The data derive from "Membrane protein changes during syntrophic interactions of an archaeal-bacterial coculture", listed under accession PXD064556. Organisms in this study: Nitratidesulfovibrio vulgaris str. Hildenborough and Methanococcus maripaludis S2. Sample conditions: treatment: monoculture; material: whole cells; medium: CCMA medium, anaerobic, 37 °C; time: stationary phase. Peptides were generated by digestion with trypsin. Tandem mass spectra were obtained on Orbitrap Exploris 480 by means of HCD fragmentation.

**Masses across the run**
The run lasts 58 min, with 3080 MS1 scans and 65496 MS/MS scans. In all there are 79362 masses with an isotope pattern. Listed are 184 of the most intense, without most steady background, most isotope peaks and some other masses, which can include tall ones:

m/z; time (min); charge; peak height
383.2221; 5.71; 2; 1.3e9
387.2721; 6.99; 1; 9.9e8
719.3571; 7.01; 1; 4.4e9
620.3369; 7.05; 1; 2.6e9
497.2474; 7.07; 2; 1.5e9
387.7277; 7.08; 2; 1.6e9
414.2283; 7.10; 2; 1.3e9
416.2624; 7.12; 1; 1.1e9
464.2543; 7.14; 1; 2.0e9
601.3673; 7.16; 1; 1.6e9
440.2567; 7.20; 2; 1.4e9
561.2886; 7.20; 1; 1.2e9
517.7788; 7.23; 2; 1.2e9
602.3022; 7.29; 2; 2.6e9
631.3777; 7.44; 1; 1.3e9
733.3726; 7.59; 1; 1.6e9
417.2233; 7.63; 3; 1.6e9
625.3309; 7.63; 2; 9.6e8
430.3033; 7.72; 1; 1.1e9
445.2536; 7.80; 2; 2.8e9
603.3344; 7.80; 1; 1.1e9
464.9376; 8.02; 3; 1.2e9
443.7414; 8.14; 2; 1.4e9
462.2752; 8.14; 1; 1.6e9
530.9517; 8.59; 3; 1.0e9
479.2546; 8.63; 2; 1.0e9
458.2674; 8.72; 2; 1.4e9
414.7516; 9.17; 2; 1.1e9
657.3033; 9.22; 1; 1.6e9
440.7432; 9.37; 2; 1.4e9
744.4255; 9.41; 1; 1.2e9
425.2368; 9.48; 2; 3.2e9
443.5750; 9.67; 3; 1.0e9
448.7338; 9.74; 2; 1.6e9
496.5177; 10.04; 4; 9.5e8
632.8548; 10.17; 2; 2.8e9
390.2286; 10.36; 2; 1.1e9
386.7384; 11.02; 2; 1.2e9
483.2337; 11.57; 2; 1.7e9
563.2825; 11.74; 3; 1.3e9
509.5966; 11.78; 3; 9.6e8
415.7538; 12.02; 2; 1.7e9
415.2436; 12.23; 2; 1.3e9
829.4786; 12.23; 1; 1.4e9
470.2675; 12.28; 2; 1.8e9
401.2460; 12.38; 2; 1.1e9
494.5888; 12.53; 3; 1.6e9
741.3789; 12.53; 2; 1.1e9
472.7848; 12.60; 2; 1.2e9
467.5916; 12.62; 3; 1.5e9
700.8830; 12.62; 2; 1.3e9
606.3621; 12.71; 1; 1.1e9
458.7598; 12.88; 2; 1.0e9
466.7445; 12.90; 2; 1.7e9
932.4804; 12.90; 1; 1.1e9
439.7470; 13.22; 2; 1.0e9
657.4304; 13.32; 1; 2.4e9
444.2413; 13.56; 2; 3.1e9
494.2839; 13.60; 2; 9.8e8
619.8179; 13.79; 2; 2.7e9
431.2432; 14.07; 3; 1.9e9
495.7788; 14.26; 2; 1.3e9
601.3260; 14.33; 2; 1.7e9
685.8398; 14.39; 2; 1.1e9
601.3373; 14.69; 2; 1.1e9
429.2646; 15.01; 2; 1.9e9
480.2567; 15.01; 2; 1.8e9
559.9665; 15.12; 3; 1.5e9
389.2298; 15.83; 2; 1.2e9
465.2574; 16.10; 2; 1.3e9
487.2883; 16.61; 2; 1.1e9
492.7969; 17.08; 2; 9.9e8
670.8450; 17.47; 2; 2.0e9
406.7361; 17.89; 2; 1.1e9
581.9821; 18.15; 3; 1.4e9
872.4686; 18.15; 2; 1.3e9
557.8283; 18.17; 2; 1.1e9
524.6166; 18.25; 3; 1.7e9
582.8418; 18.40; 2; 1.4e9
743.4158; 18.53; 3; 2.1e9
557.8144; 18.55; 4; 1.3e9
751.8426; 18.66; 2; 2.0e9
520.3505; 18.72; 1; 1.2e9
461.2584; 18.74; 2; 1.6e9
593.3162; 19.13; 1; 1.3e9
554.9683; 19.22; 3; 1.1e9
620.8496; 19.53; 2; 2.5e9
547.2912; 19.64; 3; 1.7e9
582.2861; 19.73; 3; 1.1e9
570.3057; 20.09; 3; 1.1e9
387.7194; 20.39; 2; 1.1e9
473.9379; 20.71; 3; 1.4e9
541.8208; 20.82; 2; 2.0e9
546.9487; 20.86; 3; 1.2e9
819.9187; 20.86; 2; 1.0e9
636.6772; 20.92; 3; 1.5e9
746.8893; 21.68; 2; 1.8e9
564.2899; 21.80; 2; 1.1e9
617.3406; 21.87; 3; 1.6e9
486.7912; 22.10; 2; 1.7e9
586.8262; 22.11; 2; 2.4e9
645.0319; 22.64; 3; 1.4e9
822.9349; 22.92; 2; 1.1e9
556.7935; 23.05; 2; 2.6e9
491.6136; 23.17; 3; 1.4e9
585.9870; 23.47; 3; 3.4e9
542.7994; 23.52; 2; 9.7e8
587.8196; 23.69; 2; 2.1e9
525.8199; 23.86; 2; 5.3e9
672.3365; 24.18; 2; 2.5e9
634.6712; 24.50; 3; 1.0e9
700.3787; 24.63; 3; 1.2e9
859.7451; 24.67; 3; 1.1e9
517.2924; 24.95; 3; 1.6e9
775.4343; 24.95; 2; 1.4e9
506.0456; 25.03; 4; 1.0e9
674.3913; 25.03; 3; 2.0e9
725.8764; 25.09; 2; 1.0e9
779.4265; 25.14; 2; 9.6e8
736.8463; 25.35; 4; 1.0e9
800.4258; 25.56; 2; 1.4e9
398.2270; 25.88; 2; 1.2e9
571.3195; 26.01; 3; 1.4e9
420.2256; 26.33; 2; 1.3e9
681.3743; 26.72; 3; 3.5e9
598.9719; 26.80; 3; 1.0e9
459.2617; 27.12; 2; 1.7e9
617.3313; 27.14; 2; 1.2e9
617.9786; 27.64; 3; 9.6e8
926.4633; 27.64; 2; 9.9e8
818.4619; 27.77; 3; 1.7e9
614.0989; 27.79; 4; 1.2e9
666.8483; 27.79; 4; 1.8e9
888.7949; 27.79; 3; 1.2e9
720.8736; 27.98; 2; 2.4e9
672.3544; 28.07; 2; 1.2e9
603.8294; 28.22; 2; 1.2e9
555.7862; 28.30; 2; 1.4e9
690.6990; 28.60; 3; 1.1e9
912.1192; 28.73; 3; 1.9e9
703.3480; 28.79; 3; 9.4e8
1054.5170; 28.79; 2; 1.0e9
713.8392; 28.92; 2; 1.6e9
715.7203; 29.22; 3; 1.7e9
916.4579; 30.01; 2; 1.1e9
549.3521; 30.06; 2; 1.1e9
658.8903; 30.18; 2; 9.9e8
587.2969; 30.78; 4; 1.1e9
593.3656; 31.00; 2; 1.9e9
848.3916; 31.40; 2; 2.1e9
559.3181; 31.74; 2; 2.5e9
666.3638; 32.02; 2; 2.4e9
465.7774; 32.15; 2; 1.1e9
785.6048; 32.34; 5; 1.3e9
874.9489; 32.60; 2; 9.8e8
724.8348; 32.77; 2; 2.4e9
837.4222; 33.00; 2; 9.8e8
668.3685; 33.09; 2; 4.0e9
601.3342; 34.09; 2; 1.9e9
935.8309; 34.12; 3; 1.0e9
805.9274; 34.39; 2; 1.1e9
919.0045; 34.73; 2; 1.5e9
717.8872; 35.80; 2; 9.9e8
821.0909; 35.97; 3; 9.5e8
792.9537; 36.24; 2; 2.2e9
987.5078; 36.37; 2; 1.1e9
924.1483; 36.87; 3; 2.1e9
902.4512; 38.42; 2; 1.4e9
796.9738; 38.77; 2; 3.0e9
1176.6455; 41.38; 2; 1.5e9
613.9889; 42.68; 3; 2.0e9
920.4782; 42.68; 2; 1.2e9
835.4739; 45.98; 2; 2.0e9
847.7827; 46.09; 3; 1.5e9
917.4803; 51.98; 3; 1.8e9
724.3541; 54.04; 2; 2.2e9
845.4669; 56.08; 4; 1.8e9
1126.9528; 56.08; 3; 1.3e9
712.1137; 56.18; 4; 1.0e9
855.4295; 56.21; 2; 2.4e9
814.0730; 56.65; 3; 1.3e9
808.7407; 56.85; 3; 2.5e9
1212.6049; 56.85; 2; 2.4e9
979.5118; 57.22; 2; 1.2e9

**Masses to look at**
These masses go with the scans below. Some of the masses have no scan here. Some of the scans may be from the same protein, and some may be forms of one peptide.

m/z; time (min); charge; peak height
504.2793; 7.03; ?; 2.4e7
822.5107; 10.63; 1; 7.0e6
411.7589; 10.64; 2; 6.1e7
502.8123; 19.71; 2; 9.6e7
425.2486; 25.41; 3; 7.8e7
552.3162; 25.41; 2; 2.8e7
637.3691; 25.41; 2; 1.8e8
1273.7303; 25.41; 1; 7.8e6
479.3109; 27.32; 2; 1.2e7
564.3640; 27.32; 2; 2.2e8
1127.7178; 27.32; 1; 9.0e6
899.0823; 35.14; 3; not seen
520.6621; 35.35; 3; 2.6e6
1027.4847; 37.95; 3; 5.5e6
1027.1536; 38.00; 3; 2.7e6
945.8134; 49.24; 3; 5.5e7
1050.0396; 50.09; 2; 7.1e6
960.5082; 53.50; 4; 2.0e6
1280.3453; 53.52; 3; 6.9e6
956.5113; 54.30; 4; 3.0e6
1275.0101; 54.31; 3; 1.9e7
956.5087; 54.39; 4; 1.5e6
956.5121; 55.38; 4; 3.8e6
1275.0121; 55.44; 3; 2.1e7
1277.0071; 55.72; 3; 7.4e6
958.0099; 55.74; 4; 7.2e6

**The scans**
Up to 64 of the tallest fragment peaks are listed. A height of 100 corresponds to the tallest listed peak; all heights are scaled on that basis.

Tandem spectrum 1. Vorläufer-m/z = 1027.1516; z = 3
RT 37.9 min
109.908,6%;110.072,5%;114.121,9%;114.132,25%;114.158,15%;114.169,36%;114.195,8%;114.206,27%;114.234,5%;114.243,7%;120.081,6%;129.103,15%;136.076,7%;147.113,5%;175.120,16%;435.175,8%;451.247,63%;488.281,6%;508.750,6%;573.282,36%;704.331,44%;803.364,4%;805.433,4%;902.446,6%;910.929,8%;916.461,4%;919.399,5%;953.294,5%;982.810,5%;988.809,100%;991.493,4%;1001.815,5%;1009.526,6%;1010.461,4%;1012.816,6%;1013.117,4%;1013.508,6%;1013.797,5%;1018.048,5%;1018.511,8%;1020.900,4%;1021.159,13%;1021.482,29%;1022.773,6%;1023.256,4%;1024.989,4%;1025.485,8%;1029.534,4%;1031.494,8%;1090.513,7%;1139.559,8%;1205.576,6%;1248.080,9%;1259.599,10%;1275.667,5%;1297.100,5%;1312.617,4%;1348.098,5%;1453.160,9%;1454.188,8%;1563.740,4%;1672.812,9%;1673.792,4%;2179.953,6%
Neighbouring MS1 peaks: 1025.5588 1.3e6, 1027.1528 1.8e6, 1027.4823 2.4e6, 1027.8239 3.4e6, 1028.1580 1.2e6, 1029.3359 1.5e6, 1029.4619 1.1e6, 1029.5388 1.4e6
Ion assignments: 175.120 = y1, 488.281 = y4, 451.247 = y7^2+, 508.750 = y8^2+, 573.282 = y9^2+, 704.331 = y11^2+, 910.929 = y15^2+, 1024.989 = y17^2+, 1248.080 = y21^2+, 1312.617 = y22^2+, 1348.098 = y23^2+, 988.809 = y25^3+, 803.364 = b7, 902.446 = b8, 1031.494 = b9, 1259.599 = b11, 1672.812 = b15, 1453.160 = b25^2+, 1021.159 = precursor-18^3+, 1021.482 = precursor-17^3+, 120.081 = Imm-F, 1025.485 = y17^2+ iso1
First choice: DLRAESMVEVEIQGDFDEDQRELAER - 0.99
Protein: CBS domain-containing protein (MMP1016, Q6LYH5)

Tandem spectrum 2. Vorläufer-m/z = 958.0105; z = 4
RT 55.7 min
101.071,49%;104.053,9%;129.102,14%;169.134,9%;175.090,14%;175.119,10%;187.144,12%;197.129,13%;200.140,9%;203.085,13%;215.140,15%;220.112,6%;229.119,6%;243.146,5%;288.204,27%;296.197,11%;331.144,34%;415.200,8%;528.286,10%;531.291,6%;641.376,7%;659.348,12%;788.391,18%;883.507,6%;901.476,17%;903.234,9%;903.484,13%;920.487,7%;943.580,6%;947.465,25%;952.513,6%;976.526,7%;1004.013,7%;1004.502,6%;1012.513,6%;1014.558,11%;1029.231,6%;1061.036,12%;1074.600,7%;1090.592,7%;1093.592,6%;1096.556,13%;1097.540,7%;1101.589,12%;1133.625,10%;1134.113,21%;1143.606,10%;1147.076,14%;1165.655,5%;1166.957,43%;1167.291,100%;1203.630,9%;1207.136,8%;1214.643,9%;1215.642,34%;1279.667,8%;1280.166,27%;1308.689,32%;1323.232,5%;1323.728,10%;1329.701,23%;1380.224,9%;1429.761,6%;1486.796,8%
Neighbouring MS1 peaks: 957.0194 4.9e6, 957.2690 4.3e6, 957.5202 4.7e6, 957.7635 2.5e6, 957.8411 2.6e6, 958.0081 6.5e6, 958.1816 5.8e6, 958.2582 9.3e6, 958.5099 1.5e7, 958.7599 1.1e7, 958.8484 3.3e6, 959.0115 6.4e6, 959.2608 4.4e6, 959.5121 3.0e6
Ion assignments: 175.119 = y1, 288.204 = y2, 531.291 = y4, 659.348 = y5, 788.391 = y6, 901.476 = y7, 1014.558 = y8, 1143.606 = y9, 1214.643 = y10, 947.465 = y17^2+, 1004.013 = y18^2+, 1061.036 = y19^2+, 1096.556 = y20^2+, 1147.076 = y21^2+, 1203.630 = y22^2+, 1308.689 = y24^2+, 1429.761 = y26^2+, 1101.589 = y30^3+, 1166.957 = y32^3+, 203.085 = b2, 331.144 = b3, 903.484 = b17-17^2+, 175.090 = a2, 169.134 = PV-28 internal, 187.144 = IT-28 internal, 197.129 = PV internal, 215.140 = IT internal, 229.119 = DI internal, 243.146 = NK internal, 415.200 = PVSM internal, 528.286 = PVSMI internal, 641.376 = PVSMII internal, 101.071 = Imm-Q, 104.053 = Imm-M, 1167.291 = y32^3+ iso1
First choice: MAQPVSMIINKPLITANIGDSVAEVAEILEQQDIR with a sodium ion in place of a proton (+21.982 Da); the site is not settled - 0.90
Protein: CBS domain-containing protein (MMP1016, Q6LYH5)

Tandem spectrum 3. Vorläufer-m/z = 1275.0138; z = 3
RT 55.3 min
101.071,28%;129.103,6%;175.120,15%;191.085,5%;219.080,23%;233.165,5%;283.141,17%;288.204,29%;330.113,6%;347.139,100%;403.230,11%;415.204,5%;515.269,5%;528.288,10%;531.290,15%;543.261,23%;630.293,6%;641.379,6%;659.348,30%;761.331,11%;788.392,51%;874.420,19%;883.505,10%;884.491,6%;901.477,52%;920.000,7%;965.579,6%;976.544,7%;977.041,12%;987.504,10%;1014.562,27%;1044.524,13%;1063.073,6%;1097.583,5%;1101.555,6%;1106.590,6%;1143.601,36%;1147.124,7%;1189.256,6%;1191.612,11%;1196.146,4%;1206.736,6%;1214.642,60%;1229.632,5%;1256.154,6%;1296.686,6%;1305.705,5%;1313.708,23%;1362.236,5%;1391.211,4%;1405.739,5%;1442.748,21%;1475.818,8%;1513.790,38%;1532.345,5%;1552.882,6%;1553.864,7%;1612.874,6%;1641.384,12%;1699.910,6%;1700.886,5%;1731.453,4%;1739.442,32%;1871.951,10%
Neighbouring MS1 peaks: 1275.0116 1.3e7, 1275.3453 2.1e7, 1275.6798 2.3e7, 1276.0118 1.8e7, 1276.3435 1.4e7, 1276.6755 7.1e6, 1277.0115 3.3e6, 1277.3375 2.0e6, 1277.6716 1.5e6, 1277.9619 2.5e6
Relative to scan 2, the neutral mass is about 5.99 Da lighter. The peaks in common include scan 2's y2, y4, y5, y6, y7, y8, y9 and y10.
Ion assignments: 175.120 = y1, 288.204 = y2, 403.230 = y3, 531.290 = y4, 659.348 = y5, 788.392 = y6, 901.477 = y7, 1014.562 = y8, 1143.601 = y9, 1214.642 = y10, 1313.708 = y11, 1442.748 = y12, 1513.790 = y13, 1612.874 = y14, 1871.951 = y17, 219.080 = b2, 347.139 = b3, 543.261 = b5, 630.293 = b6, 761.331 = b7, 874.420 = b8, 987.504 = b9, 1101.555 = b10, 1229.632 = b11, 920.000 = b17^2+, 976.544 = b18^2+, 1296.686 = y11-17, 283.141 = b3-64, 330.113 = b3-17, 191.085 = a2, 515.269 = a5, 415.204 = PVSM internal, 528.288 = PVSMI internal, 101.071 = Imm-Q, 977.041 = b18^2+ iso1
First choice: M[+15.9949]AQPVSMIINKPLITANIGDSVAEVAEILEQQDIR - 0.99
Protein: CBS domain-containing protein (MMP1016, Q6LYH5)

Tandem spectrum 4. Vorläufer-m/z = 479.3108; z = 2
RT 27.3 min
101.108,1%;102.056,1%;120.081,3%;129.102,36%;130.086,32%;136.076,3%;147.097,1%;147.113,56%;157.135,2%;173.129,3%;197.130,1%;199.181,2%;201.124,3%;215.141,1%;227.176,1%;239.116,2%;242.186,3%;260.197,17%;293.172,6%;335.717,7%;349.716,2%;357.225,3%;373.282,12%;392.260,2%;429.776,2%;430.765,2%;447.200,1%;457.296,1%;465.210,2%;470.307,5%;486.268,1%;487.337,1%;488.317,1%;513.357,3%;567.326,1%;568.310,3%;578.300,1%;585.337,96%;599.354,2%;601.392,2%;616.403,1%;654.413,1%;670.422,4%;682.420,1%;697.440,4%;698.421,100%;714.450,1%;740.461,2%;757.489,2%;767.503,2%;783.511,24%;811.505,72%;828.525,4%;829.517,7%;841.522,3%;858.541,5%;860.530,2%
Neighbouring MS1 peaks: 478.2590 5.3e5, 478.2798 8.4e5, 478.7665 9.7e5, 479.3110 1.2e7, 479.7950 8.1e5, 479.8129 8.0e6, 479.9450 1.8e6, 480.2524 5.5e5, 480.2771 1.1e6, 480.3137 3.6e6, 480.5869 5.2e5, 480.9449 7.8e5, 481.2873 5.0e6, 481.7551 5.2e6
Ion assignments: 147.113 = y1, 260.197 = y2, 373.282 = y3, 601.392 = y5, 757.489 = y6, 858.541 = y7, 429.776 = y7^2+, 201.124 = b2, 357.225 = b3, 470.307 = b4, 585.337 = b5, 293.172 = b5^2+, 698.421 = b6, 349.716 = b6^2+, 811.505 = b7, 129.102 = y1-18, 130.086 = y1-17, 242.186 = y2-18, 740.461 = y6-17, 841.522 = y7-17, 567.326 = b5-18, 568.310 = b5-17, 173.129 = a2, 670.422 = a6, 783.511 = a7, 199.181 = IL-28 internal, 227.176 = IL internal, 486.268 = TRLD internal, 101.108 = Imm-K
First choice: VTRLDILK - 0.99
Protein: CBS domain-containing protein (MMP1016, Q6LYH5)

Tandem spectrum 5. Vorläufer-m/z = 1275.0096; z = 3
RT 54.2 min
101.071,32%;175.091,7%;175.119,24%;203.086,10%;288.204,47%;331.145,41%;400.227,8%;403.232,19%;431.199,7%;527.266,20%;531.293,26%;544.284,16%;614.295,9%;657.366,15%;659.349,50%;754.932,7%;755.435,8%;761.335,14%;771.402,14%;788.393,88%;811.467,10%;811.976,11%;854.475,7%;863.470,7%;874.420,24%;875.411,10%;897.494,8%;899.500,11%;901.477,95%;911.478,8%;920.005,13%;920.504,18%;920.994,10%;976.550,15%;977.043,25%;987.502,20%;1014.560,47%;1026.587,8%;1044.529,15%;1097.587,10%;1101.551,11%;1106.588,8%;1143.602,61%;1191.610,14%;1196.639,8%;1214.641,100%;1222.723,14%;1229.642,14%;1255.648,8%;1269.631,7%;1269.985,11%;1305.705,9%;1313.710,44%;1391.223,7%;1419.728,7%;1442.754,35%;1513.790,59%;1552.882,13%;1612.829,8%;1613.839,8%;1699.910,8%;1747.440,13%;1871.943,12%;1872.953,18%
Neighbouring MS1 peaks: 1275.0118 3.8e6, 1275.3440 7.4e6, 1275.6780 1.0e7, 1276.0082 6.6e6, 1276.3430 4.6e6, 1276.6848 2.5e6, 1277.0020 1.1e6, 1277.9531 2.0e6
The same precursor as scan 3. A modification may sit on another residue here, which would move the fragments between the two sites. Shared peaks include scan 3's y7, y8, y9, y10, y11, y12, y13 and y17.
Ion assignments: 175.119 = y1, 288.204 = y2, 403.232 = y3, 531.293 = y4, 659.349 = y5, 788.393 = y6, 901.477 = y7, 1014.560 = y8, 1143.602 = y9, 1214.641 = y10, 1313.710 = y11, 1442.754 = y12, 1513.790 = y13, 1871.943 = y17, 203.086 = b2, 331.145 = b3, 527.266 = b5, 614.295 = b6, 761.335 = b7, 874.420 = b8, 987.502 = b9, 1101.551 = b10, 1229.642 = b11, 920.005 = b17^2+, 976.550 = b18^2+, 1255.648 = b24^2+, 1196.639 = y10-18, 175.091 = a2, 431.199 = PVSM[+15.9949] internal, 544.284 = PVSM[+15.9949]I internal, 657.366 = PVSM[+15.9949]II internal, 101.071 = Imm-Q, 920.504 = b17^2+ iso1, 977.043 = b18^2+ iso1, 1872.953 = y17 iso1
First choice: MAQPVSM[+15.9949]IINKPLITANIGDSVAEVAEILEQQDIR - 0.99
Protein: CBS domain-containing protein (MMP1016, Q6LYH5)

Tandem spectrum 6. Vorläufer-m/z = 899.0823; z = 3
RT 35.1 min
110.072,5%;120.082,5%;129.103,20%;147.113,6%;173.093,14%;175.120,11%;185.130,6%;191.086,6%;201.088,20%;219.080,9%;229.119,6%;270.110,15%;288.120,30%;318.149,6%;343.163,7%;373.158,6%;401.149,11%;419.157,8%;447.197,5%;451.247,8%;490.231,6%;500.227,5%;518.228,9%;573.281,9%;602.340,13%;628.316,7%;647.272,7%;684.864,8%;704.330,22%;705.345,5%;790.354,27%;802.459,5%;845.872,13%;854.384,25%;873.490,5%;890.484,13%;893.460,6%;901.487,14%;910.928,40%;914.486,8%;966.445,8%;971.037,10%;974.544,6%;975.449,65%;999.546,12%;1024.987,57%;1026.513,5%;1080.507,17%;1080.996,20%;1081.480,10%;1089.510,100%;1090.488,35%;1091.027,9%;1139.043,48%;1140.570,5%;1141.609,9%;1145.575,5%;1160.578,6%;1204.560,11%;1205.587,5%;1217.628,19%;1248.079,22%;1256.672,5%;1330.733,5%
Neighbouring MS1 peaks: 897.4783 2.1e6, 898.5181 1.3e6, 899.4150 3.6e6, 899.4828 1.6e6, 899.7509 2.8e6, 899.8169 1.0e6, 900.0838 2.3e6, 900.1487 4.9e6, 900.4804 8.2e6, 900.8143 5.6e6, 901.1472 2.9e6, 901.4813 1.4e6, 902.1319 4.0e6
Relative to scan 1, the neutral mass is about 384.21 Da lighter. The peaks in common include that scan's y1, y7^2+, y9^2+, y11^2+, y15^2+, y17^2+ and y21^2+. Moved by the same mass: scan 1's b7 to 419.157 (b4 here), b8 to 518.228 (b5 here), b9 to 647.272 (b6 here).
Ion assignments: 175.120 = y1, 901.487 = y7, 451.247 = y7^2+, 573.281 = y9^2+, 704.330 = y11^2+, 790.354 = y13^2+, 854.384 = y14^2+, 910.928 = y15^2+, 975.449 = y16^2+, 1024.987 = y17^2+, 1089.510 = y18^2+, 1139.043 = y19^2+, 1204.560 = y20^2+, 1248.079 = y21^2+, 201.088 = b2, 288.120 = b3, 419.157 = b4, 518.228 = b5, 647.272 = b6, 845.872 = y14-17^2+, 966.445 = y16-18^2+, 1080.507 = y18-18^2+, 1080.996 = y18-17^2+, 270.110 = b3-18, 401.149 = b4-18, 173.093 = a2, 490.231 = a5, 185.130 = LA internal, 191.086 = SM-28 internal, 219.080 = SM internal, 229.119 = VE internal, 318.149 = SMV internal, 120.082 = Imm-F
First choice: AESMVEVEIQGDFDEDQRELAER - 0.99
Protein: CBS domain-containing protein (MMP1016, Q6LYH5)

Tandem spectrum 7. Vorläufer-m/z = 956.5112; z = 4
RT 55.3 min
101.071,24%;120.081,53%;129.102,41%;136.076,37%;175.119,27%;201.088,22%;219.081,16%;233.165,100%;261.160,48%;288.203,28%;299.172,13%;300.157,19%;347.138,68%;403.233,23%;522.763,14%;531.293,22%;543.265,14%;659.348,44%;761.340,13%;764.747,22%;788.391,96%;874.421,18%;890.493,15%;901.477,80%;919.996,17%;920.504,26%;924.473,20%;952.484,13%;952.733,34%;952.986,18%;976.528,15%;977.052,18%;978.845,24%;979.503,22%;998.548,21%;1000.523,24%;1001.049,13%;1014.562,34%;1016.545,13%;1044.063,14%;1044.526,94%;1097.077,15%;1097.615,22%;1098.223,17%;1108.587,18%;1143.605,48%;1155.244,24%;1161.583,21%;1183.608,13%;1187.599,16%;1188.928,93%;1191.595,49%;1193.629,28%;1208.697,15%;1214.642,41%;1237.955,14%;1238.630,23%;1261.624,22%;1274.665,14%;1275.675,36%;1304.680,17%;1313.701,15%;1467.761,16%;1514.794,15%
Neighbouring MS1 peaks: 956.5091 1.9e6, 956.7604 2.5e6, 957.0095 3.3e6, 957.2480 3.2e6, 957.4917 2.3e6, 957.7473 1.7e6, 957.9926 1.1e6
Same neutral mass as scan 3, at another charge and at about the same time. Shared peaks include that scan's y4, y5, y6, y7, y8, y9, y10 and y11.
Ion assignments: 175.119 = y1, 288.203 = y2, 403.233 = y3, 531.293 = y4, 659.348 = y5, 788.391 = y6, 901.477 = y7, 1014.562 = y8, 1143.605 = y9, 1214.642 = y10, 1313.701 = y11, 219.081 = b2, 347.138 = b3, 543.265 = b5, 761.340 = b7, 874.421 = b8, 919.996 = b17^2+, 976.528 = b18^2+, 1183.608 = y22-18^2+, 1097.077 = b21-18^2+, 299.172 = ANI internal, 300.157 = VAE internal, 101.071 = Imm-Q, 920.504 = b17^2+ iso1
First choice: M[+15.9949]AQPVSMIINKPLITANIGDSVAEVAEILEQQDIR - 0.99
Protein: CBS domain-containing protein (MMP1016, Q6LYH5)

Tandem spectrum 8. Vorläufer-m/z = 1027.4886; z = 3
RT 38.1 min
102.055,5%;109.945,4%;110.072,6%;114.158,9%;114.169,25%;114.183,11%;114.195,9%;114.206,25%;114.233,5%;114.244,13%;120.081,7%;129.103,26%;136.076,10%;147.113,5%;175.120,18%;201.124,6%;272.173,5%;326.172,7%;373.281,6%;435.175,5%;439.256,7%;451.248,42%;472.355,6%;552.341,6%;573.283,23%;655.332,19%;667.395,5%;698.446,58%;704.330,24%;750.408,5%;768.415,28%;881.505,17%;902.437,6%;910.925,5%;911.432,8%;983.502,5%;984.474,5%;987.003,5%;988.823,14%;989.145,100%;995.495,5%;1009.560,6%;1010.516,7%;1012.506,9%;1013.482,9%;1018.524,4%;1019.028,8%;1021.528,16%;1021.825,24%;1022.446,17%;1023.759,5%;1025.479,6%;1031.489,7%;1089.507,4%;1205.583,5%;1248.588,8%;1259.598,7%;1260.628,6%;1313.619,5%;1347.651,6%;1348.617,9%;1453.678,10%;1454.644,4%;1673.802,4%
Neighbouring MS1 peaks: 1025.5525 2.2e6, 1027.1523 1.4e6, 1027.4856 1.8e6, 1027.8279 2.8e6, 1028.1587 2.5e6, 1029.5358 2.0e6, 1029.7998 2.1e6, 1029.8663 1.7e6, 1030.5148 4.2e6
Ion assignments: 175.120 = y1, 451.248 = y7^2+, 573.283 = y9^2+, 704.330 = y11^2+, 910.925 = y15^2+, 1089.507 = y18^2+, 902.437 = b8, 1031.489 = b9, 1259.598 = b11, 1013.482 = b9-18, 201.124 = a2, 102.055 = Imm-E, 120.081 = Imm-F, 911.432 = y15^2+ iso1
First choice: DLRAESMVEVEIQGDFDEDQRELAER isolated at M+1 - 0.85
Protein: CBS domain-containing protein (MMP1016, Q6LYH5)

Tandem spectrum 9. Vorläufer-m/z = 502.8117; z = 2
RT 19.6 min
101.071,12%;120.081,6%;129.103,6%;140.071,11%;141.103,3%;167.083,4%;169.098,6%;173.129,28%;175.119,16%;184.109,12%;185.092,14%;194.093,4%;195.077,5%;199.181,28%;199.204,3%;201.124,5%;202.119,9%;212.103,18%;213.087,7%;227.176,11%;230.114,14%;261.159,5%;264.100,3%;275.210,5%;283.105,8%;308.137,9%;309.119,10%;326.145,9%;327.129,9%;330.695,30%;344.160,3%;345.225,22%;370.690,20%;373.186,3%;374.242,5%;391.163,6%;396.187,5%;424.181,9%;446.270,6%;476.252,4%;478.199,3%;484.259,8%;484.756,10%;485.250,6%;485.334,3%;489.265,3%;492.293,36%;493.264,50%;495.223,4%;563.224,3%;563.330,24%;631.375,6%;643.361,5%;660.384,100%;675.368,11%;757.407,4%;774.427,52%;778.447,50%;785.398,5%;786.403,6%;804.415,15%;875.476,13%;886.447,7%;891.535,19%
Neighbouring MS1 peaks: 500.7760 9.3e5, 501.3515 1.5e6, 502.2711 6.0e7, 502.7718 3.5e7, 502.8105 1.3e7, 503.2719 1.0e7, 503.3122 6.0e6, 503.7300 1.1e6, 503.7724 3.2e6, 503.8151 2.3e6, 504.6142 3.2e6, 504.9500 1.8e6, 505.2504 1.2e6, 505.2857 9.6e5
Ion assignments: 275.210 = y2, 631.375 = y5, 778.447 = y6, 891.535 = y7, 446.270 = y7^2+, 227.176 = b2, 374.242 = b3, 129.103 = y1-18, 199.181 = a2, 120.081 = Imm-F
First choice: ILFNEIKK - 0.90
Protein: CBS domain-containing protein (MMP1016, Q6LYH5)
Further peaks fit a co-eluting peptide: QTNPAFGIR/2 at m/z 502.27, with 175.119 = y1, 230.114 = b2, 344.160 = b3, 345.225 = y3, 492.293 = y4, 563.330 = y5, 660.384 = y6, 774.427 = y7, 875.476 = y8

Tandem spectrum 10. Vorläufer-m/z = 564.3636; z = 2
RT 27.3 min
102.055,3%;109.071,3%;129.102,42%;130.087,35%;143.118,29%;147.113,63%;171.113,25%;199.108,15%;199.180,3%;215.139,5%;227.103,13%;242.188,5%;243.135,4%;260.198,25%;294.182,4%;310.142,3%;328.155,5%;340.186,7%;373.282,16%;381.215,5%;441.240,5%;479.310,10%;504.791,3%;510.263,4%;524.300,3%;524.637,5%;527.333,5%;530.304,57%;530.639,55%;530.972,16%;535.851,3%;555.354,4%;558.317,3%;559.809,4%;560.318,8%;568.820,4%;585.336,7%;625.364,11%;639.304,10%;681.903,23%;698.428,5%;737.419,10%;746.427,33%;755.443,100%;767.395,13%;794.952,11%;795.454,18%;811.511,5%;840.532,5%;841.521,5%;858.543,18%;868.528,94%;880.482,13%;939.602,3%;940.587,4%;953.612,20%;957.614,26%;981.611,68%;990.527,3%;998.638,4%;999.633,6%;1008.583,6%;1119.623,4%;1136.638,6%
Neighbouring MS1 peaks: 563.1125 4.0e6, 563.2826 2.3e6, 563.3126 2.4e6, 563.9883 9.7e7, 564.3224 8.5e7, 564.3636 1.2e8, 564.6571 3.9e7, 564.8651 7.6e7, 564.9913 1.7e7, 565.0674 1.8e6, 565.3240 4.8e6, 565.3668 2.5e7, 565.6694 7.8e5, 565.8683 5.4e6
Compared with scan 4, the neutral mass is about 170.11 Da heavier. The two peak together, so the shorter may have broken off the longer in the ion source. Shared peaks include that scan's y1, y2, y3 and y7. Moved by the same mass: that scan's b3 to 527.333 (b5 here), b5 to 755.443 (b7 here), b6 to 868.528 (b8 here), b7 to 981.611 (b9 here).
Ion assignments: 147.113 = y1, 260.198 = y2, 373.282 = y3, 858.543 = y7, 957.614 = y8, 479.310 = y8^2+, 535.851 = y9^2+, 171.113 = b2, 527.333 = b5, 755.443 = b7, 868.528 = b8, 981.611 = b9, 129.102 = y1-18, 130.087 = y1-17, 840.532 = y7-18, 841.521 = y7-17, 939.602 = y8-18, 940.587 = y8-17, 143.118 = a2, 242.188 = a3, 953.612 = a9, 555.354 = precursor-18^2+
First choice: GIVTRLDILK - 0.99
Protein: CBS domain-containing protein (MMP1016, Q6LYH5)
Further peaks fit a co-eluting peptide: TPELIQKLKEESFK/3 at m/z 563.99, with 199.108 = b2, 294.182 = y2, 381.215 = y3, 639.304 = y5, 767.395 = y6, 880.482 = y7, 1136.638 = y9

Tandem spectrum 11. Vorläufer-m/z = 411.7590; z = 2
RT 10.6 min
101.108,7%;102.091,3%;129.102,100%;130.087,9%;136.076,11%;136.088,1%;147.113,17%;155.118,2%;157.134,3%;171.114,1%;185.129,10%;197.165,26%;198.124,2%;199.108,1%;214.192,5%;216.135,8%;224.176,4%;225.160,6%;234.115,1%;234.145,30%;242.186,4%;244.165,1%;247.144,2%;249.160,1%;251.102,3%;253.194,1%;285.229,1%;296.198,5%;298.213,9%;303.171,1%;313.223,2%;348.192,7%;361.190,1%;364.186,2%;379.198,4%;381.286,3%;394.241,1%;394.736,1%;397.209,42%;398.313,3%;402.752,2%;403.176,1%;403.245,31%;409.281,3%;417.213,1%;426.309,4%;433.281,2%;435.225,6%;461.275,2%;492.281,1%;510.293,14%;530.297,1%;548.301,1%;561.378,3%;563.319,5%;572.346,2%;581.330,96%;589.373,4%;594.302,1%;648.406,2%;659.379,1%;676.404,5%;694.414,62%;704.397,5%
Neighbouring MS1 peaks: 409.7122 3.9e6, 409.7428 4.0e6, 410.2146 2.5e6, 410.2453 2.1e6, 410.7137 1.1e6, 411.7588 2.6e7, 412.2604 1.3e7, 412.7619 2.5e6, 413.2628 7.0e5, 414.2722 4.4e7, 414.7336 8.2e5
Ion assignments: 147.113 = y1, 234.145 = y2, 397.209 = y3, 510.293 = y4, 581.330 = y5, 694.414 = y6, 242.186 = b2, 313.223 = b3, 426.309 = b4, 589.373 = b5, 676.404 = b6, 129.102 = y1-18, 130.087 = y1-17, 216.135 = y2-18, 379.198 = y3-18, 492.281 = y4-18, 563.319 = y5-18, 224.176 = b2-18, 225.160 = b2-17, 296.198 = b3-17, 409.281 = b4-17, 572.346 = b5-17, 659.379 = b6-17, 101.108 = a1, 214.192 = a2, 285.229 = a3, 398.313 = a4, 561.378 = a5, 648.406 = a6, 402.752 = precursor-18^2+, 403.245 = precursor-17^2+, 157.134 = IA-28 internal, 185.129 = IA internal, 251.102 = YS internal, 298.213 = IAI internal, 348.192 = AIY internal, 364.186 = IYS internal, 435.225 = AIYS internal, 461.275 = IAIY internal, 136.076 = Imm-Y
First choice: KIAIYSK - 0.99
Protein: CBS domain-containing protein (MMP1016, Q6LYH5)

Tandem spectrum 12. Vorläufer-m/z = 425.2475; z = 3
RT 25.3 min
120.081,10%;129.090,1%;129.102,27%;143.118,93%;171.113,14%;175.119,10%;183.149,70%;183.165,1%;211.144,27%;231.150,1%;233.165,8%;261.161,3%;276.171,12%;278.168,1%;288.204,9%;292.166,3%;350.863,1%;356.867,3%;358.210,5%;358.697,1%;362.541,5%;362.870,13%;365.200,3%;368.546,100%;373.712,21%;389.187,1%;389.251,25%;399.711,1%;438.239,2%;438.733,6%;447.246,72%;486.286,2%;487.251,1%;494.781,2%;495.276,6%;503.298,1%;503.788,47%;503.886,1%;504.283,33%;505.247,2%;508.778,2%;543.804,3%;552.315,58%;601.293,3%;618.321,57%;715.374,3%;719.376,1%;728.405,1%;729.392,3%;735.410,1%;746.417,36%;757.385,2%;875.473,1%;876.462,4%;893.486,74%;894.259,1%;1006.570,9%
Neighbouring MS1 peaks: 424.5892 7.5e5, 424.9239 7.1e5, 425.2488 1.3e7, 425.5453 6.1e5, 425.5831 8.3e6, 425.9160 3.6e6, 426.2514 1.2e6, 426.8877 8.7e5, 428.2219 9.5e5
Ion assignments: 175.119 = y1, 288.204 = y2, 389.251 = y3, 504.283 = y4, 618.321 = y5, 746.417 = y6, 373.712 = y6^2+, 893.486 = y7, 447.246 = y7^2+, 1006.570 = y8, 503.788 = y8^2+, 552.315 = y9^2+, 368.546 = y9^3+, 171.113 = b2, 487.251 = y4-17, 601.293 = y5-17, 728.405 = y6-18, 729.392 = y6-17, 365.200 = y6-17^2+, 875.473 = y7-18, 876.462 = y7-17, 438.239 = y7-18^2+, 438.733 = y7-17^2+, 494.781 = y8-18^2+, 495.276 = y8-17^2+, 543.804 = y9-17^2+, 143.118 = a2, 183.149 = IP-28 internal, 211.144 = IP internal, 233.165 = IF-28 internal, 261.161 = IF internal, 276.171 = FK internal, 358.210 = PIF internal, 503.298 = IFKN internal, 715.374 = PIFKND internal, 120.081 = Imm-F
First choice: GIPIFKNDTLR - 0.99
Protein: CBS domain-containing protein (MMP1016, Q6LYH5)

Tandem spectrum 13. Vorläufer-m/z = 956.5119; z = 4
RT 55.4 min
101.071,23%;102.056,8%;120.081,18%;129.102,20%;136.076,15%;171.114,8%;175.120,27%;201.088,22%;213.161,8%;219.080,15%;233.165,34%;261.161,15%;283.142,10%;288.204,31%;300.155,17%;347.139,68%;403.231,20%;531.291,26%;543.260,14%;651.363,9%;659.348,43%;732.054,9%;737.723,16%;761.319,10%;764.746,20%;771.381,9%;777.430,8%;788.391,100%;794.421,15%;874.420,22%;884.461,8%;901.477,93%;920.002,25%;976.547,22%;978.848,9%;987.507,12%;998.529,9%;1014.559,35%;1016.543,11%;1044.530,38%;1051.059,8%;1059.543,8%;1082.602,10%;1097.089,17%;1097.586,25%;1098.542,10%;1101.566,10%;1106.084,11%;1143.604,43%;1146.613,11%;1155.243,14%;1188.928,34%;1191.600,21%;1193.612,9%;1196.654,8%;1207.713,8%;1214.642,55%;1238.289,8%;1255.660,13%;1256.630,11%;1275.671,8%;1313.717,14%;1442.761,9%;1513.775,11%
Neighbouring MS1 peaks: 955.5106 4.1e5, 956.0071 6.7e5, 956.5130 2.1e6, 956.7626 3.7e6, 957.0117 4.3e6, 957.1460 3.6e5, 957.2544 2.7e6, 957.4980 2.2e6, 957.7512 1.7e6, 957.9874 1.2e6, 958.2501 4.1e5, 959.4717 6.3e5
Same neutral mass as scan 3, in a different charge state and at about the same time. Shared peaks include that scan's y6, y7, y8, y9, y10, y11, y12 and y13.
Ion assignments: 175.120 = y1, 288.204 = y2, 403.231 = y3, 531.291 = y4, 659.348 = y5, 788.391 = y6, 901.477 = y7, 1014.559 = y8, 1143.604 = y9, 1214.642 = y10, 1313.717 = y11, 1442.761 = y12, 1513.775 = y13, 219.080 = b2, 347.139 = b3, 543.260 = b5, 874.420 = b8, 987.507 = b9, 920.002 = b17^2+, 976.547 = b18^2+, 1106.084 = b21^2+, 1255.660 = b24^2+, 884.461 = y7-17, 283.142 = b3-64, 1097.089 = b21-18^2+, 1146.613 = b22-18^2+, 171.114 = IG internal, 201.088 = AE internal, 300.155 = VAE internal, 101.071 = Imm-Q, 102.056 = Imm-E, 1097.586 = b21-18^2+ iso1
First choice: M[+15.9949]AQPVSMIINKPLITANIGDSVAEVAEILEQQDIR - 0.99
Protein: CBS domain-containing protein (MMP1016, Q6LYH5)

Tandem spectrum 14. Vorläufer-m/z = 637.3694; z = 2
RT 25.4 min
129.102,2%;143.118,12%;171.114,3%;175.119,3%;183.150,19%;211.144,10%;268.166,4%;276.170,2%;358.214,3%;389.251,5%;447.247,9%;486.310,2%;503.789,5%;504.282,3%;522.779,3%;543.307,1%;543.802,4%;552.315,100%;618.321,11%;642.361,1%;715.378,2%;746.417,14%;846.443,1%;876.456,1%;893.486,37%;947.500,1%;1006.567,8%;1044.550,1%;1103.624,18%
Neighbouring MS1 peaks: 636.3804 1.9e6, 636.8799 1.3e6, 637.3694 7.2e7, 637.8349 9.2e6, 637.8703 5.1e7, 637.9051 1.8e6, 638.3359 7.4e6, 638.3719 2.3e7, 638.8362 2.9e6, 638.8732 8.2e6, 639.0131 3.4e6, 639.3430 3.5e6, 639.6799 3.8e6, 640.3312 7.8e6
The same neutral mass as scan 12, in a different charge state and at about the same time. Shared peaks include scan 12's y4, y5, y6, y7, y7^2+, y8, y8^2+ and y9^2+.
Ion assignments: 175.119 = y1, 389.251 = y3, 504.282 = y4, 618.321 = y5, 746.417 = y6, 893.486 = y7, 447.247 = y7^2+, 1006.567 = y8, 503.789 = y8^2+, 1103.624 = y9, 552.315 = y9^2+, 171.114 = b2, 268.166 = b3, 876.456 = y7-17, 543.307 = y9-18^2+, 543.802 = y9-17^2+, 143.118 = a2, 183.150 = IP-28 internal, 211.144 = IP internal, 276.170 = FK internal, 358.214 = PIF internal, 486.310 = PIFK internal, 715.378 = PIFKND internal
First choice: GIPIFKNDTLR - 0.99
Protein: CBS domain-containing protein (MMP1016, Q6LYH5)
Further peaks fit a co-eluting peptide: MVPTGFPNVNAK/2 at m/z 637.83, with 642.361 = y6, 846.443 = y8, 947.500 = y9, 1044.550 = y10

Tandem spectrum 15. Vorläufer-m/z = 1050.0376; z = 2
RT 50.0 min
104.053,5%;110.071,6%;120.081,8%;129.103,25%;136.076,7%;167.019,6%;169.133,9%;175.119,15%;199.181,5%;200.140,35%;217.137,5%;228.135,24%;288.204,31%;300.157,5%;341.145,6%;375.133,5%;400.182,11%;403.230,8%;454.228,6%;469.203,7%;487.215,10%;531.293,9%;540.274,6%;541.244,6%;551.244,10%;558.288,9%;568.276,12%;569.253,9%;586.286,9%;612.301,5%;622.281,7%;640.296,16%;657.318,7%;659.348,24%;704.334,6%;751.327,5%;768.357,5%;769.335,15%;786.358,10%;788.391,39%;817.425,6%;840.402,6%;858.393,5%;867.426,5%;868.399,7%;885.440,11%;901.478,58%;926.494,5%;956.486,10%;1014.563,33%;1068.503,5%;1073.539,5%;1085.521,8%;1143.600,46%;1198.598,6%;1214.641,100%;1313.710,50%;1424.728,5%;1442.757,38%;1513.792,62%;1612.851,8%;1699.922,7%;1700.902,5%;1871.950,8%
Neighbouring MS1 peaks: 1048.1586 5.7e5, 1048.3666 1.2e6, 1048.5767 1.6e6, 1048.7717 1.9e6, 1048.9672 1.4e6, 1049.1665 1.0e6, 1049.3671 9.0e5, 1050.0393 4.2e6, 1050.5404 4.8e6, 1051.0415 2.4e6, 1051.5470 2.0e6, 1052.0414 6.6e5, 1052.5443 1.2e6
Against scan 5, the neutral mass is about 1723.95 Da lighter. Shared peaks include scan 5's y7, y8, y9, y10, y11, y12, y13 and y17.
Ion assignments: 175.119 = y1, 288.204 = y2, 403.230 = y3, 531.293 = y4, 659.348 = y5, 788.391 = y6, 901.478 = y7, 1014.563 = y8, 1143.600 = y9, 1214.641 = y10, 1313.710 = y11, 1442.757 = y12, 1513.792 = y13, 1612.851 = y14, 1871.950 = y17, 228.135 = b2, 400.182 = b4, 487.215 = b5, 586.286 = b6, 657.318 = b7, 786.358 = b8, 885.440 = b9, 1085.521 = b11, 1198.598 = b12, 1424.728 = y12-18, 469.203 = b5-18, 568.276 = b6-18, 569.253 = b6-17, 640.296 = b7-17, 768.357 = b8-18, 769.335 = b8-17, 867.426 = b9-18, 868.399 = b9-17, 200.140 = a2, 558.288 = a6, 300.157 = VAE internal
First choice: NIGDSVAEVAEILEQQDIR - 0.99
Protein: CBS domain-containing protein (MMP1016, Q6LYH5)

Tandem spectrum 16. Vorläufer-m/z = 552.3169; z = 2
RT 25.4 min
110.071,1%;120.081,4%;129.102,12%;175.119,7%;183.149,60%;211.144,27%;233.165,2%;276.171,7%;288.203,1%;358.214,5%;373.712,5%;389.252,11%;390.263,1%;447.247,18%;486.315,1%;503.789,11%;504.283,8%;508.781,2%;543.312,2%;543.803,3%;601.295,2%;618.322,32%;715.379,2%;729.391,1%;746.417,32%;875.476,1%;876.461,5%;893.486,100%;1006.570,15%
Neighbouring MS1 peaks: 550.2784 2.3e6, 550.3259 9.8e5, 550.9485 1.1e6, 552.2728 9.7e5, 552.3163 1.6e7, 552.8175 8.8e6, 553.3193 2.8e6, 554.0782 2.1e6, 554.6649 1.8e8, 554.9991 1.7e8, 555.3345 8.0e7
Against scan 12, the neutral mass is about 170.10 Da lighter. The two peak together, so the shorter may have broken off the longer in the ion source. Recurring here: that scan's y4, y5, y6, y6^2+, y7, y7^2+, y8 and y8^2+.
Ion assignments: 175.119 = y1, 288.203 = y2, 389.252 = y3, 504.283 = y4, 618.322 = y5, 746.417 = y6, 373.712 = y6^2+, 893.486 = y7, 447.247 = y7^2+, 1006.570 = y8, 503.789 = y8^2+, 211.144 = b2, 358.214 = b3, 715.379 = b6, 601.295 = y5-17, 729.391 = y6-17, 875.476 = y7-18, 876.461 = y7-17, 183.149 = a2, 543.312 = precursor-18^2+, 543.803 = precursor-17^2+, 276.171 = FK internal, 120.081 = Imm-F
First choice: PIFKNDTLR - 0.99
Protein: CBS domain-containing protein (MMP1016, Q6LYH5)

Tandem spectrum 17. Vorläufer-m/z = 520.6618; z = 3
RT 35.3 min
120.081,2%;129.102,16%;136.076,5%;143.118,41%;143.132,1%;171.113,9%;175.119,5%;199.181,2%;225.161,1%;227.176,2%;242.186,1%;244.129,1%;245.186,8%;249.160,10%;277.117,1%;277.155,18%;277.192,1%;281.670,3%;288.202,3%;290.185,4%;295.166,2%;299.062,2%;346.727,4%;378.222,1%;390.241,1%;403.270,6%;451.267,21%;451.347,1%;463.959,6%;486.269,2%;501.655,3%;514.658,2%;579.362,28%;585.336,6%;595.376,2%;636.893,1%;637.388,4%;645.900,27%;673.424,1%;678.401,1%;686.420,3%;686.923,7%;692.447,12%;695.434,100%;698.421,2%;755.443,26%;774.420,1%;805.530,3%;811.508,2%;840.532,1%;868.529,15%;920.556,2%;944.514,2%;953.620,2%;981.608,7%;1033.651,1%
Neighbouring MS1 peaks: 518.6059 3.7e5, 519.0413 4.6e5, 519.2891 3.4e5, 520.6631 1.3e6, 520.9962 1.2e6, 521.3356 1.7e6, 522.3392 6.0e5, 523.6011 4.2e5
Ion assignments: 175.119 = y1, 288.202 = y2, 451.267 = y3, 579.362 = y4, 290.185 = y4^2+, 692.447 = y5, 346.727 = y5^2+, 805.530 = y6, 403.270 = y6^2+, 920.556 = y7, 1033.651 = y8, 595.376 = y9^2+, 645.900 = y10^2+, 695.434 = y11^2+, 463.959 = y11^3+, 501.655 = y12^3+, 171.113 = b2, 755.443 = b7, 378.222 = b7^2+, 868.529 = b8, 981.608 = b9, 636.893 = b11^2+, 281.670 = y4-17^2+, 637.388 = y10-17^2+, 686.923 = y11-17^2+, 143.118 = a2, 242.186 = a3, 840.532 = a8, 953.620 = a9, 514.658 = precursor-18^3+, 199.181 = IL-28 internal, 227.176 = IL internal, 249.160 = YL-28 internal, 277.155 = YL internal, 486.269 = TRLD internal, 136.076 = Imm-Y
First choice: GIVTRLDILKYLR - 0.50; GIVTRLDILKYIR - 0.50
I/L variants: identical fragment masses.
Protein: CBS domain-containing protein (MMP1016, Q6LYH5)

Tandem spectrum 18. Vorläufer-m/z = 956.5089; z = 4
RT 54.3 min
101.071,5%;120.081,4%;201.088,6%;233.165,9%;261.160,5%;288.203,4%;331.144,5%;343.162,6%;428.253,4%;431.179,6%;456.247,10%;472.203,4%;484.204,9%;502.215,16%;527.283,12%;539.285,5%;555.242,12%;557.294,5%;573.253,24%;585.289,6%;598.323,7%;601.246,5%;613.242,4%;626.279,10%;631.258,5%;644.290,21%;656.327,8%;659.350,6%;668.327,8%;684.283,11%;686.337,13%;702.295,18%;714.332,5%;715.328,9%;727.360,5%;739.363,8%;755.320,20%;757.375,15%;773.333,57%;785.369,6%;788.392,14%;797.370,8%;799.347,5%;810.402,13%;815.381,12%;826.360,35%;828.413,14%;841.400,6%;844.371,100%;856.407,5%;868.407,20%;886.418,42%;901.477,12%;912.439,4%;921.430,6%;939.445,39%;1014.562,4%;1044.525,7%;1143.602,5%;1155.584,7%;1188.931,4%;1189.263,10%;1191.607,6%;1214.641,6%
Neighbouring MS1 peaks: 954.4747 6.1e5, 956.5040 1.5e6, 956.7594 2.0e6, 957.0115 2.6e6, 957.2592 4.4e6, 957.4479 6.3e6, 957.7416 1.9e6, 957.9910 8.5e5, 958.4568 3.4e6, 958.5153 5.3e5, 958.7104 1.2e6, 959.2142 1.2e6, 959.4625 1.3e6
Same neutral mass as scan 5, at another charge and at about the same time. Shared peaks include that scan's b3, y2, y5, y6, y7, y8, y9 and y10.
Ion assignments: 288.203 = y2, 659.350 = y5, 788.392 = y6, 901.477 = y7, 1014.562 = y8, 1143.602 = y9, 1214.641 = y10, 331.144 = b3, 856.407 = b8-18, 101.071 = Imm-Q
First choice: MAQPVSM[+15.9949]IINKPLITANIGDSVAEVAEILEQQDIR - 0.60
Protein: CBS domain-containing protein (MMP1016, Q6LYH5), if the peptide is right

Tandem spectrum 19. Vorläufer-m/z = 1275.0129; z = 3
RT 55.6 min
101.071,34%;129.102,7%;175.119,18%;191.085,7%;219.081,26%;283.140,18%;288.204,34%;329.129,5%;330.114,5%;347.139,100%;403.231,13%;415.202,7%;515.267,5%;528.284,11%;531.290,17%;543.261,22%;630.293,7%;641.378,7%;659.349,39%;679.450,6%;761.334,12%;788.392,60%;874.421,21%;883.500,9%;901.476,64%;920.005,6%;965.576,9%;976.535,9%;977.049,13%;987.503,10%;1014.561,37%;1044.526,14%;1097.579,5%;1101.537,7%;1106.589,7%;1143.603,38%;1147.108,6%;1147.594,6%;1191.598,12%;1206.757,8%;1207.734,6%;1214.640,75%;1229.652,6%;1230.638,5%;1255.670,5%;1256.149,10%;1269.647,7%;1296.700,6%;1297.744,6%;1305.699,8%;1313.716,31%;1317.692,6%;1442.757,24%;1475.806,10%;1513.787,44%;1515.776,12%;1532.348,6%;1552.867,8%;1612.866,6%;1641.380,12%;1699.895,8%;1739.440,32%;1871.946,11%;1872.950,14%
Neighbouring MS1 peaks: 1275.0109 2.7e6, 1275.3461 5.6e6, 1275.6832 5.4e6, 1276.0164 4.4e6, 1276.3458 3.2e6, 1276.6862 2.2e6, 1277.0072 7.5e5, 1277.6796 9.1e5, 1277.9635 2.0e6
The same neutral mass as scan 7, at another charge and at about the same time. Recurring here: that scan's y4, y5, y6, y7, y8, y9, y10 and y11.
Ion assignments: 175.119 = y1, 288.204 = y2, 403.231 = y3, 531.290 = y4, 659.349 = y5, 788.392 = y6, 901.476 = y7, 1014.561 = y8, 1143.603 = y9, 1214.640 = y10, 1313.716 = y11, 1442.757 = y12, 1513.787 = y13, 1612.866 = y14, 1699.895 = y15, 1871.946 = y17, 219.081 = b2, 347.139 = b3, 543.261 = b5, 630.293 = b6, 761.334 = b7, 874.421 = b8, 987.503 = b9, 1101.537 = b10, 1229.652 = b11, 1552.867 = b14, 920.005 = b17^2+, 976.535 = b18^2+, 283.140 = b3-64, 329.129 = b3-18, 330.114 = b3-17, 1097.579 = b21-17^2+, 1147.108 = b22-17^2+, 191.085 = a2, 515.267 = a5, 415.202 = PVSM internal, 528.284 = PVSMI internal, 101.071 = Imm-Q, 1872.950 = y17 iso1
First choice: M[+15.9949]AQPVSMIINKPLITANIGDSVAEVAEILEQQDIR - 0.99
Protein: CBS domain-containing protein (MMP1016, Q6LYH5)

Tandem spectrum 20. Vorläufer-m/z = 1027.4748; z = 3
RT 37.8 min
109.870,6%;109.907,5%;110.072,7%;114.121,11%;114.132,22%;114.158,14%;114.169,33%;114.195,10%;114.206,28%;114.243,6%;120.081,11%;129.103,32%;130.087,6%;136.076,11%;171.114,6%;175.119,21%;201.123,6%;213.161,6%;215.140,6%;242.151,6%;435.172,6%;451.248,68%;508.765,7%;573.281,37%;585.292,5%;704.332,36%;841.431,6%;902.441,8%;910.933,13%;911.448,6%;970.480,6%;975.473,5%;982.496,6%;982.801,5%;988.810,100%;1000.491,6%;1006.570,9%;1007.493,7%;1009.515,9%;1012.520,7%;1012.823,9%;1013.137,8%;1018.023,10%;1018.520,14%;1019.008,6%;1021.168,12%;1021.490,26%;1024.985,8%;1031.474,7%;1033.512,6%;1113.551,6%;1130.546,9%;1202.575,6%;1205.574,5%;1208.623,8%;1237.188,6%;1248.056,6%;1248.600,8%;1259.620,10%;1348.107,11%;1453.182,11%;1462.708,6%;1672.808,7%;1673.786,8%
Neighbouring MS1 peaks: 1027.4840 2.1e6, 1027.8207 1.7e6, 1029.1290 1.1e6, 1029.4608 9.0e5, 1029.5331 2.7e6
Ion assignments: 175.119 = y1, 451.248 = y7^2+, 508.765 = y8^2+, 573.281 = y9^2+, 704.332 = y11^2+, 910.933 = y15^2+, 1024.985 = y17^2+, 1248.056 = y21^2+, 1348.107 = y23^2+, 988.810 = y25^3+, 585.292 = b5, 902.441 = b8, 1031.474 = b9, 1130.546 = b10, 1672.808 = b15, 1453.182 = b25^2+, 201.123 = a2, 1021.490 = precursor-17^3+, 120.081 = Imm-F
First choice: DLRAESMVEVEIQGDFDEDQRELAER isolated at M+1 - 0.90
Protein: CBS domain-containing protein (MMP1016, Q6LYH5)

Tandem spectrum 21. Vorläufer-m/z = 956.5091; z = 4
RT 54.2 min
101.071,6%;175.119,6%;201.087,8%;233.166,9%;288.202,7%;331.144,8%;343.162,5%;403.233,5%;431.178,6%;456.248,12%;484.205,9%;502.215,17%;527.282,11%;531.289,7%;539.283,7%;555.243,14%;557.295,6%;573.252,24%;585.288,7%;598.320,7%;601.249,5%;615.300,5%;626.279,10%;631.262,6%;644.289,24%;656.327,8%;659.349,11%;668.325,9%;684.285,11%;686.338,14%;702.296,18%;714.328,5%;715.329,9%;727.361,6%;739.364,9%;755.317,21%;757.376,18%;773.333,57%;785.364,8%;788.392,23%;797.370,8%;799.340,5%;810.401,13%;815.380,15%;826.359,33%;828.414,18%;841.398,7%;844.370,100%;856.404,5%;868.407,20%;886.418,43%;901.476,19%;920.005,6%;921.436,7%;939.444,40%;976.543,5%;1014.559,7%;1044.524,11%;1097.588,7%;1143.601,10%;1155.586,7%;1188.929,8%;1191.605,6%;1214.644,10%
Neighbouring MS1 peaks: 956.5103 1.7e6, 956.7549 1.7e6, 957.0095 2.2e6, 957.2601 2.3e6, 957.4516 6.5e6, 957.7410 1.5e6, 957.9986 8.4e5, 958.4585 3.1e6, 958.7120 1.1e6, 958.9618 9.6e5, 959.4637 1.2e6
Same neutral mass as scan 5, in a different charge state and at about the same time. Shared peaks include scan 5's y3, y4, y5, y6, y7, y8, y9 and y10.
Ion assignments: 175.119 = y1, 288.202 = y2, 403.233 = y3, 531.289 = y4, 659.349 = y5, 788.392 = y6, 901.476 = y7, 1014.559 = y8, 1143.601 = y9, 1214.644 = y10, 331.144 = b3, 920.005 = b17^2+, 976.543 = b18^2+, 856.404 = b8-18, 101.071 = Imm-Q
First choice: MAQPVSM[+15.9949]IINKPLITANIGDSVAEVAEILEQQDIR - 0.85
Protein: CBS domain-containing protein (MMP1016, Q6LYH5)

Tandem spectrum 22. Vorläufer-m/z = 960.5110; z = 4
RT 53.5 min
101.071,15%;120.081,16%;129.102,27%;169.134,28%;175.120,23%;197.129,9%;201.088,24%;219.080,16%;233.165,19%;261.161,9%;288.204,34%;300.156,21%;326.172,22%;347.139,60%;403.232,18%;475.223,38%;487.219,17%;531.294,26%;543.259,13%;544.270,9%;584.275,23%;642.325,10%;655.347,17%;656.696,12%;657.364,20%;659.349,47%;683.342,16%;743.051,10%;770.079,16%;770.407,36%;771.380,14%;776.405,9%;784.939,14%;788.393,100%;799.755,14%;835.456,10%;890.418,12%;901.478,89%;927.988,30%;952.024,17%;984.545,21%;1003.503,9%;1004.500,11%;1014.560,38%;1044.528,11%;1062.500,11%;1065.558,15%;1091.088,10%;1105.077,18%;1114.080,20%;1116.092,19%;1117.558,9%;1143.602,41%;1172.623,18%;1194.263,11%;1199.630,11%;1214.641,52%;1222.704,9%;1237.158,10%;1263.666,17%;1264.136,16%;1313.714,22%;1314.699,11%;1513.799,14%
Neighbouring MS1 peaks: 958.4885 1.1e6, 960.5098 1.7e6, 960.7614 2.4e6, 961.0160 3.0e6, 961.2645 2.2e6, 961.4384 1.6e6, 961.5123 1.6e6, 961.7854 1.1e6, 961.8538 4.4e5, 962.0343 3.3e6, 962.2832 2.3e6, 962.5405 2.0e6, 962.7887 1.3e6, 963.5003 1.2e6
Against scan 3, this peptide measures about 16.00 Da heavier. Shared peaks include that scan's y5, y6, y7, y8, y9, y10, y11 and y13. Moved by the same mass, divided by the ion's charge: that scan's b8 to 890.418, b9 to 1003.503, b10 to 1117.558, b17^2+ to 927.988, b18^2+ to 984.545.
Ion assignments: 175.120 = y1, 288.204 = y2, 403.232 = y3, 531.294 = y4, 659.349 = y5, 788.393 = y6, 901.478 = y7, 1014.560 = y8, 1143.602 = y9, 1214.641 = y10, 1313.714 = y11, 657.364 = y11^2+, 1513.799 = y13, 219.080 = b2, 347.139 = b3, 543.259 = b5, 890.418 = b8, 1003.503 = b9, 1117.558 = b10, 784.939 = b14^2+, 835.456 = b15^2+, 927.988 = b17^2+, 984.545 = b18^2+, 1114.080 = b21^2+, 1263.666 = b24^2+, 642.325 = y5-17, 1105.077 = b21-18^2+, 169.134 = PV-28 internal, 197.129 = PV internal, 201.088 = AE internal, 300.156 = VAE internal, 101.071 = Imm-Q, 1004.500 = b9 iso1
First choice: M[+15.9949]AQPVSM[+15.9949]IINKPLITANIGDSVAEVAEILEQQDIR - 0.99
Protein: CBS domain-containing protein (MMP1016, Q6LYH5)

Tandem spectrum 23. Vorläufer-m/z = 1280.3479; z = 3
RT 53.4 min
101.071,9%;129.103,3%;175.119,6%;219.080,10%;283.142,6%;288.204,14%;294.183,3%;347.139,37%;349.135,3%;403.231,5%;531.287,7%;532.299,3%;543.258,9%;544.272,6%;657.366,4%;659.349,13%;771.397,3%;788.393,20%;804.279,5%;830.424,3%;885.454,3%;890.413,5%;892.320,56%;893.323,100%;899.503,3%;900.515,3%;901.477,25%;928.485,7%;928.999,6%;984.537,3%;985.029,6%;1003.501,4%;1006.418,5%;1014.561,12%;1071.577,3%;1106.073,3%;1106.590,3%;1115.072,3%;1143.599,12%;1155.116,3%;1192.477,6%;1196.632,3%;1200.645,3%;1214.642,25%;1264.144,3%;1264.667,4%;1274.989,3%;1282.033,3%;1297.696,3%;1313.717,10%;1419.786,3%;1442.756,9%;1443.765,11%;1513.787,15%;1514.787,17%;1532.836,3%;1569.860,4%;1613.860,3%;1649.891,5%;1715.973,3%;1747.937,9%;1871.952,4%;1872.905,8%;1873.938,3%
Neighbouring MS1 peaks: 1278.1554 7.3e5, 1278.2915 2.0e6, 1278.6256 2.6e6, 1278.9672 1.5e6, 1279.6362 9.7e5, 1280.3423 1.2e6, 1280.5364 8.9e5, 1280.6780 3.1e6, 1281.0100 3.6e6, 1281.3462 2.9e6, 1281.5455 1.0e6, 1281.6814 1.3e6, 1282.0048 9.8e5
The same neutral mass as scan 22, in a different charge state and at about the same time. Shared peaks include that scan's y6, y7, y8, y9, y10, y11, y11^2+ and y13.
Ion assignments: 175.119 = y1, 288.204 = y2, 403.231 = y3, 531.287 = y4, 659.349 = y5, 788.393 = y6, 901.477 = y7, 1014.561 = y8, 1143.599 = y9, 1214.642 = y10, 1313.717 = y11, 657.366 = y11^2+, 1442.756 = y12, 1513.787 = y13, 1871.952 = y17, 1297.696 = y24^2+, 219.080 = b2, 347.139 = b3, 543.258 = b5, 890.413 = b8, 1003.501 = b9, 984.537 = b18^2+, 1196.632 = y10-18, 283.142 = b3-64, 1155.116 = b22-17^2+, 101.071 = Imm-Q, 1443.765 = y12 iso1, 1514.787 = y13 iso1
First choice: M[+15.9949]AQPVSM[+15.9949]IINKPLITANIGDSVAEVAEILEQQDIR - 0.99
Protein: CBS domain-containing protein (MMP1016, Q6LYH5)

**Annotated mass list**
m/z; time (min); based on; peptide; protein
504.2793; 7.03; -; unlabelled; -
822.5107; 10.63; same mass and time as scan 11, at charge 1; KIAIYSK; CBS domain-containing protein (Q6LYH5)
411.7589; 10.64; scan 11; KIAIYSK; CBS domain-containing protein (Q6LYH5)
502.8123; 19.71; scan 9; ILFNEIKK; CBS domain-containing protein (Q6LYH5)
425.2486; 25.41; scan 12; GIPIFKNDTLR; CBS domain-containing protein (Q6LYH5)
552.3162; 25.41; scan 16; PIFKNDTLR; CBS domain-containing protein (Q6LYH5)
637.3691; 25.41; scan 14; GIPIFKNDTLR; CBS domain-containing protein (Q6LYH5)
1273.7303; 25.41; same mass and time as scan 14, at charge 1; GIPIFKNDTLR; CBS domain-containing protein (Q6LYH5)
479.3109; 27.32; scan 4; VTRLDILK; CBS domain-containing protein (Q6LYH5)
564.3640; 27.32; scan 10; GIVTRLDILK; CBS domain-containing protein (Q6LYH5)
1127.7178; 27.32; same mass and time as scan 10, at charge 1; GIVTRLDILK; CBS domain-containing protein (Q6LYH5)
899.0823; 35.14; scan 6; AESMVEVEIQGDFDEDQRELAER; CBS domain-containing protein (Q6LYH5)
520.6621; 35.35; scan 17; GIVTRLDILKYLR (I or L uncertain); CBS domain-containing protein (Q6LYH5)
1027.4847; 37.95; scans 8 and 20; DLRAESMVEVEIQGDFDEDQRELAER isolated at M+1; CBS domain-containing protein (Q6LYH5)
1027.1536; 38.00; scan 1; DLRAESMVEVEIQGDFDEDQRELAER; CBS domain-containing protein (Q6LYH5)
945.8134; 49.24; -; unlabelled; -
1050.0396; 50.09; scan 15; NIGDSVAEVAEILEQQDIR; CBS domain-containing protein (Q6LYH5)
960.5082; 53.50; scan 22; M[+15.9949]AQPVSM[+15.9949]IINKPLITANIGDSVAEVAEILEQQDIR; CBS domain-containing protein (Q6LYH5)
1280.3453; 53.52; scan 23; M[+15.9949]AQPVSM[+15.9949]IINKPLITANIGDSVAEVAEILEQQDIR; CBS domain-containing protein (Q6LYH5)
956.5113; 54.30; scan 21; MAQPVSM[+15.9949]IINKPLITANIGDSVAEVAEILEQQDIR; CBS domain-containing protein (Q6LYH5)
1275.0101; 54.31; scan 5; MAQPVSM[+15.9949]IINKPLITANIGDSVAEVAEILEQQDIR; CBS domain-containing protein (Q6LYH5)
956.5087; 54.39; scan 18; MAQPVSM[+15.9949]IINKPLITANIGDSVAEVAEILEQQDIR (uncertain); CBS domain-containing protein (Q6LYH5), if the peptide is right
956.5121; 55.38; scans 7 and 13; M[+15.9949]AQPVSMIINKPLITANIGDSVAEVAEILEQQDIR; CBS domain-containing protein (Q6LYH5)
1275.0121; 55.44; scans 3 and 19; M[+15.9949]AQPVSMIINKPLITANIGDSVAEVAEILEQQDIR; CBS domain-containing protein (Q6LYH5)
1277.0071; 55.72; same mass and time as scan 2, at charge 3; MAQPVSMIINKPLITANIGDSVAEVAEILEQQDIR plus a sodium ion in place of a proton (+21.982 Da), site not determined; CBS domain-containing protein (Q6LYH5)
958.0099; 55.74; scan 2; MAQPVSMIINKPLITANIGDSVAEVAEILEQQDIR with a sodium ion in place of a proton (+21.982 Da); the site is not settled; CBS domain-containing protein (Q6LYH5)

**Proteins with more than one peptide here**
- Scans 1, 2, 3, 4, 5, 6, 7, 8, 9, 10, 11, 12, 13, 14, 15, 16, 17, 19, 20, 21, 22 and 23: 11 peptides of CBS domain-containing protein (MMP1016, Q6LYH5). These scans cover residues 201-299 of its 413 residues. Scan 18 may belong here too.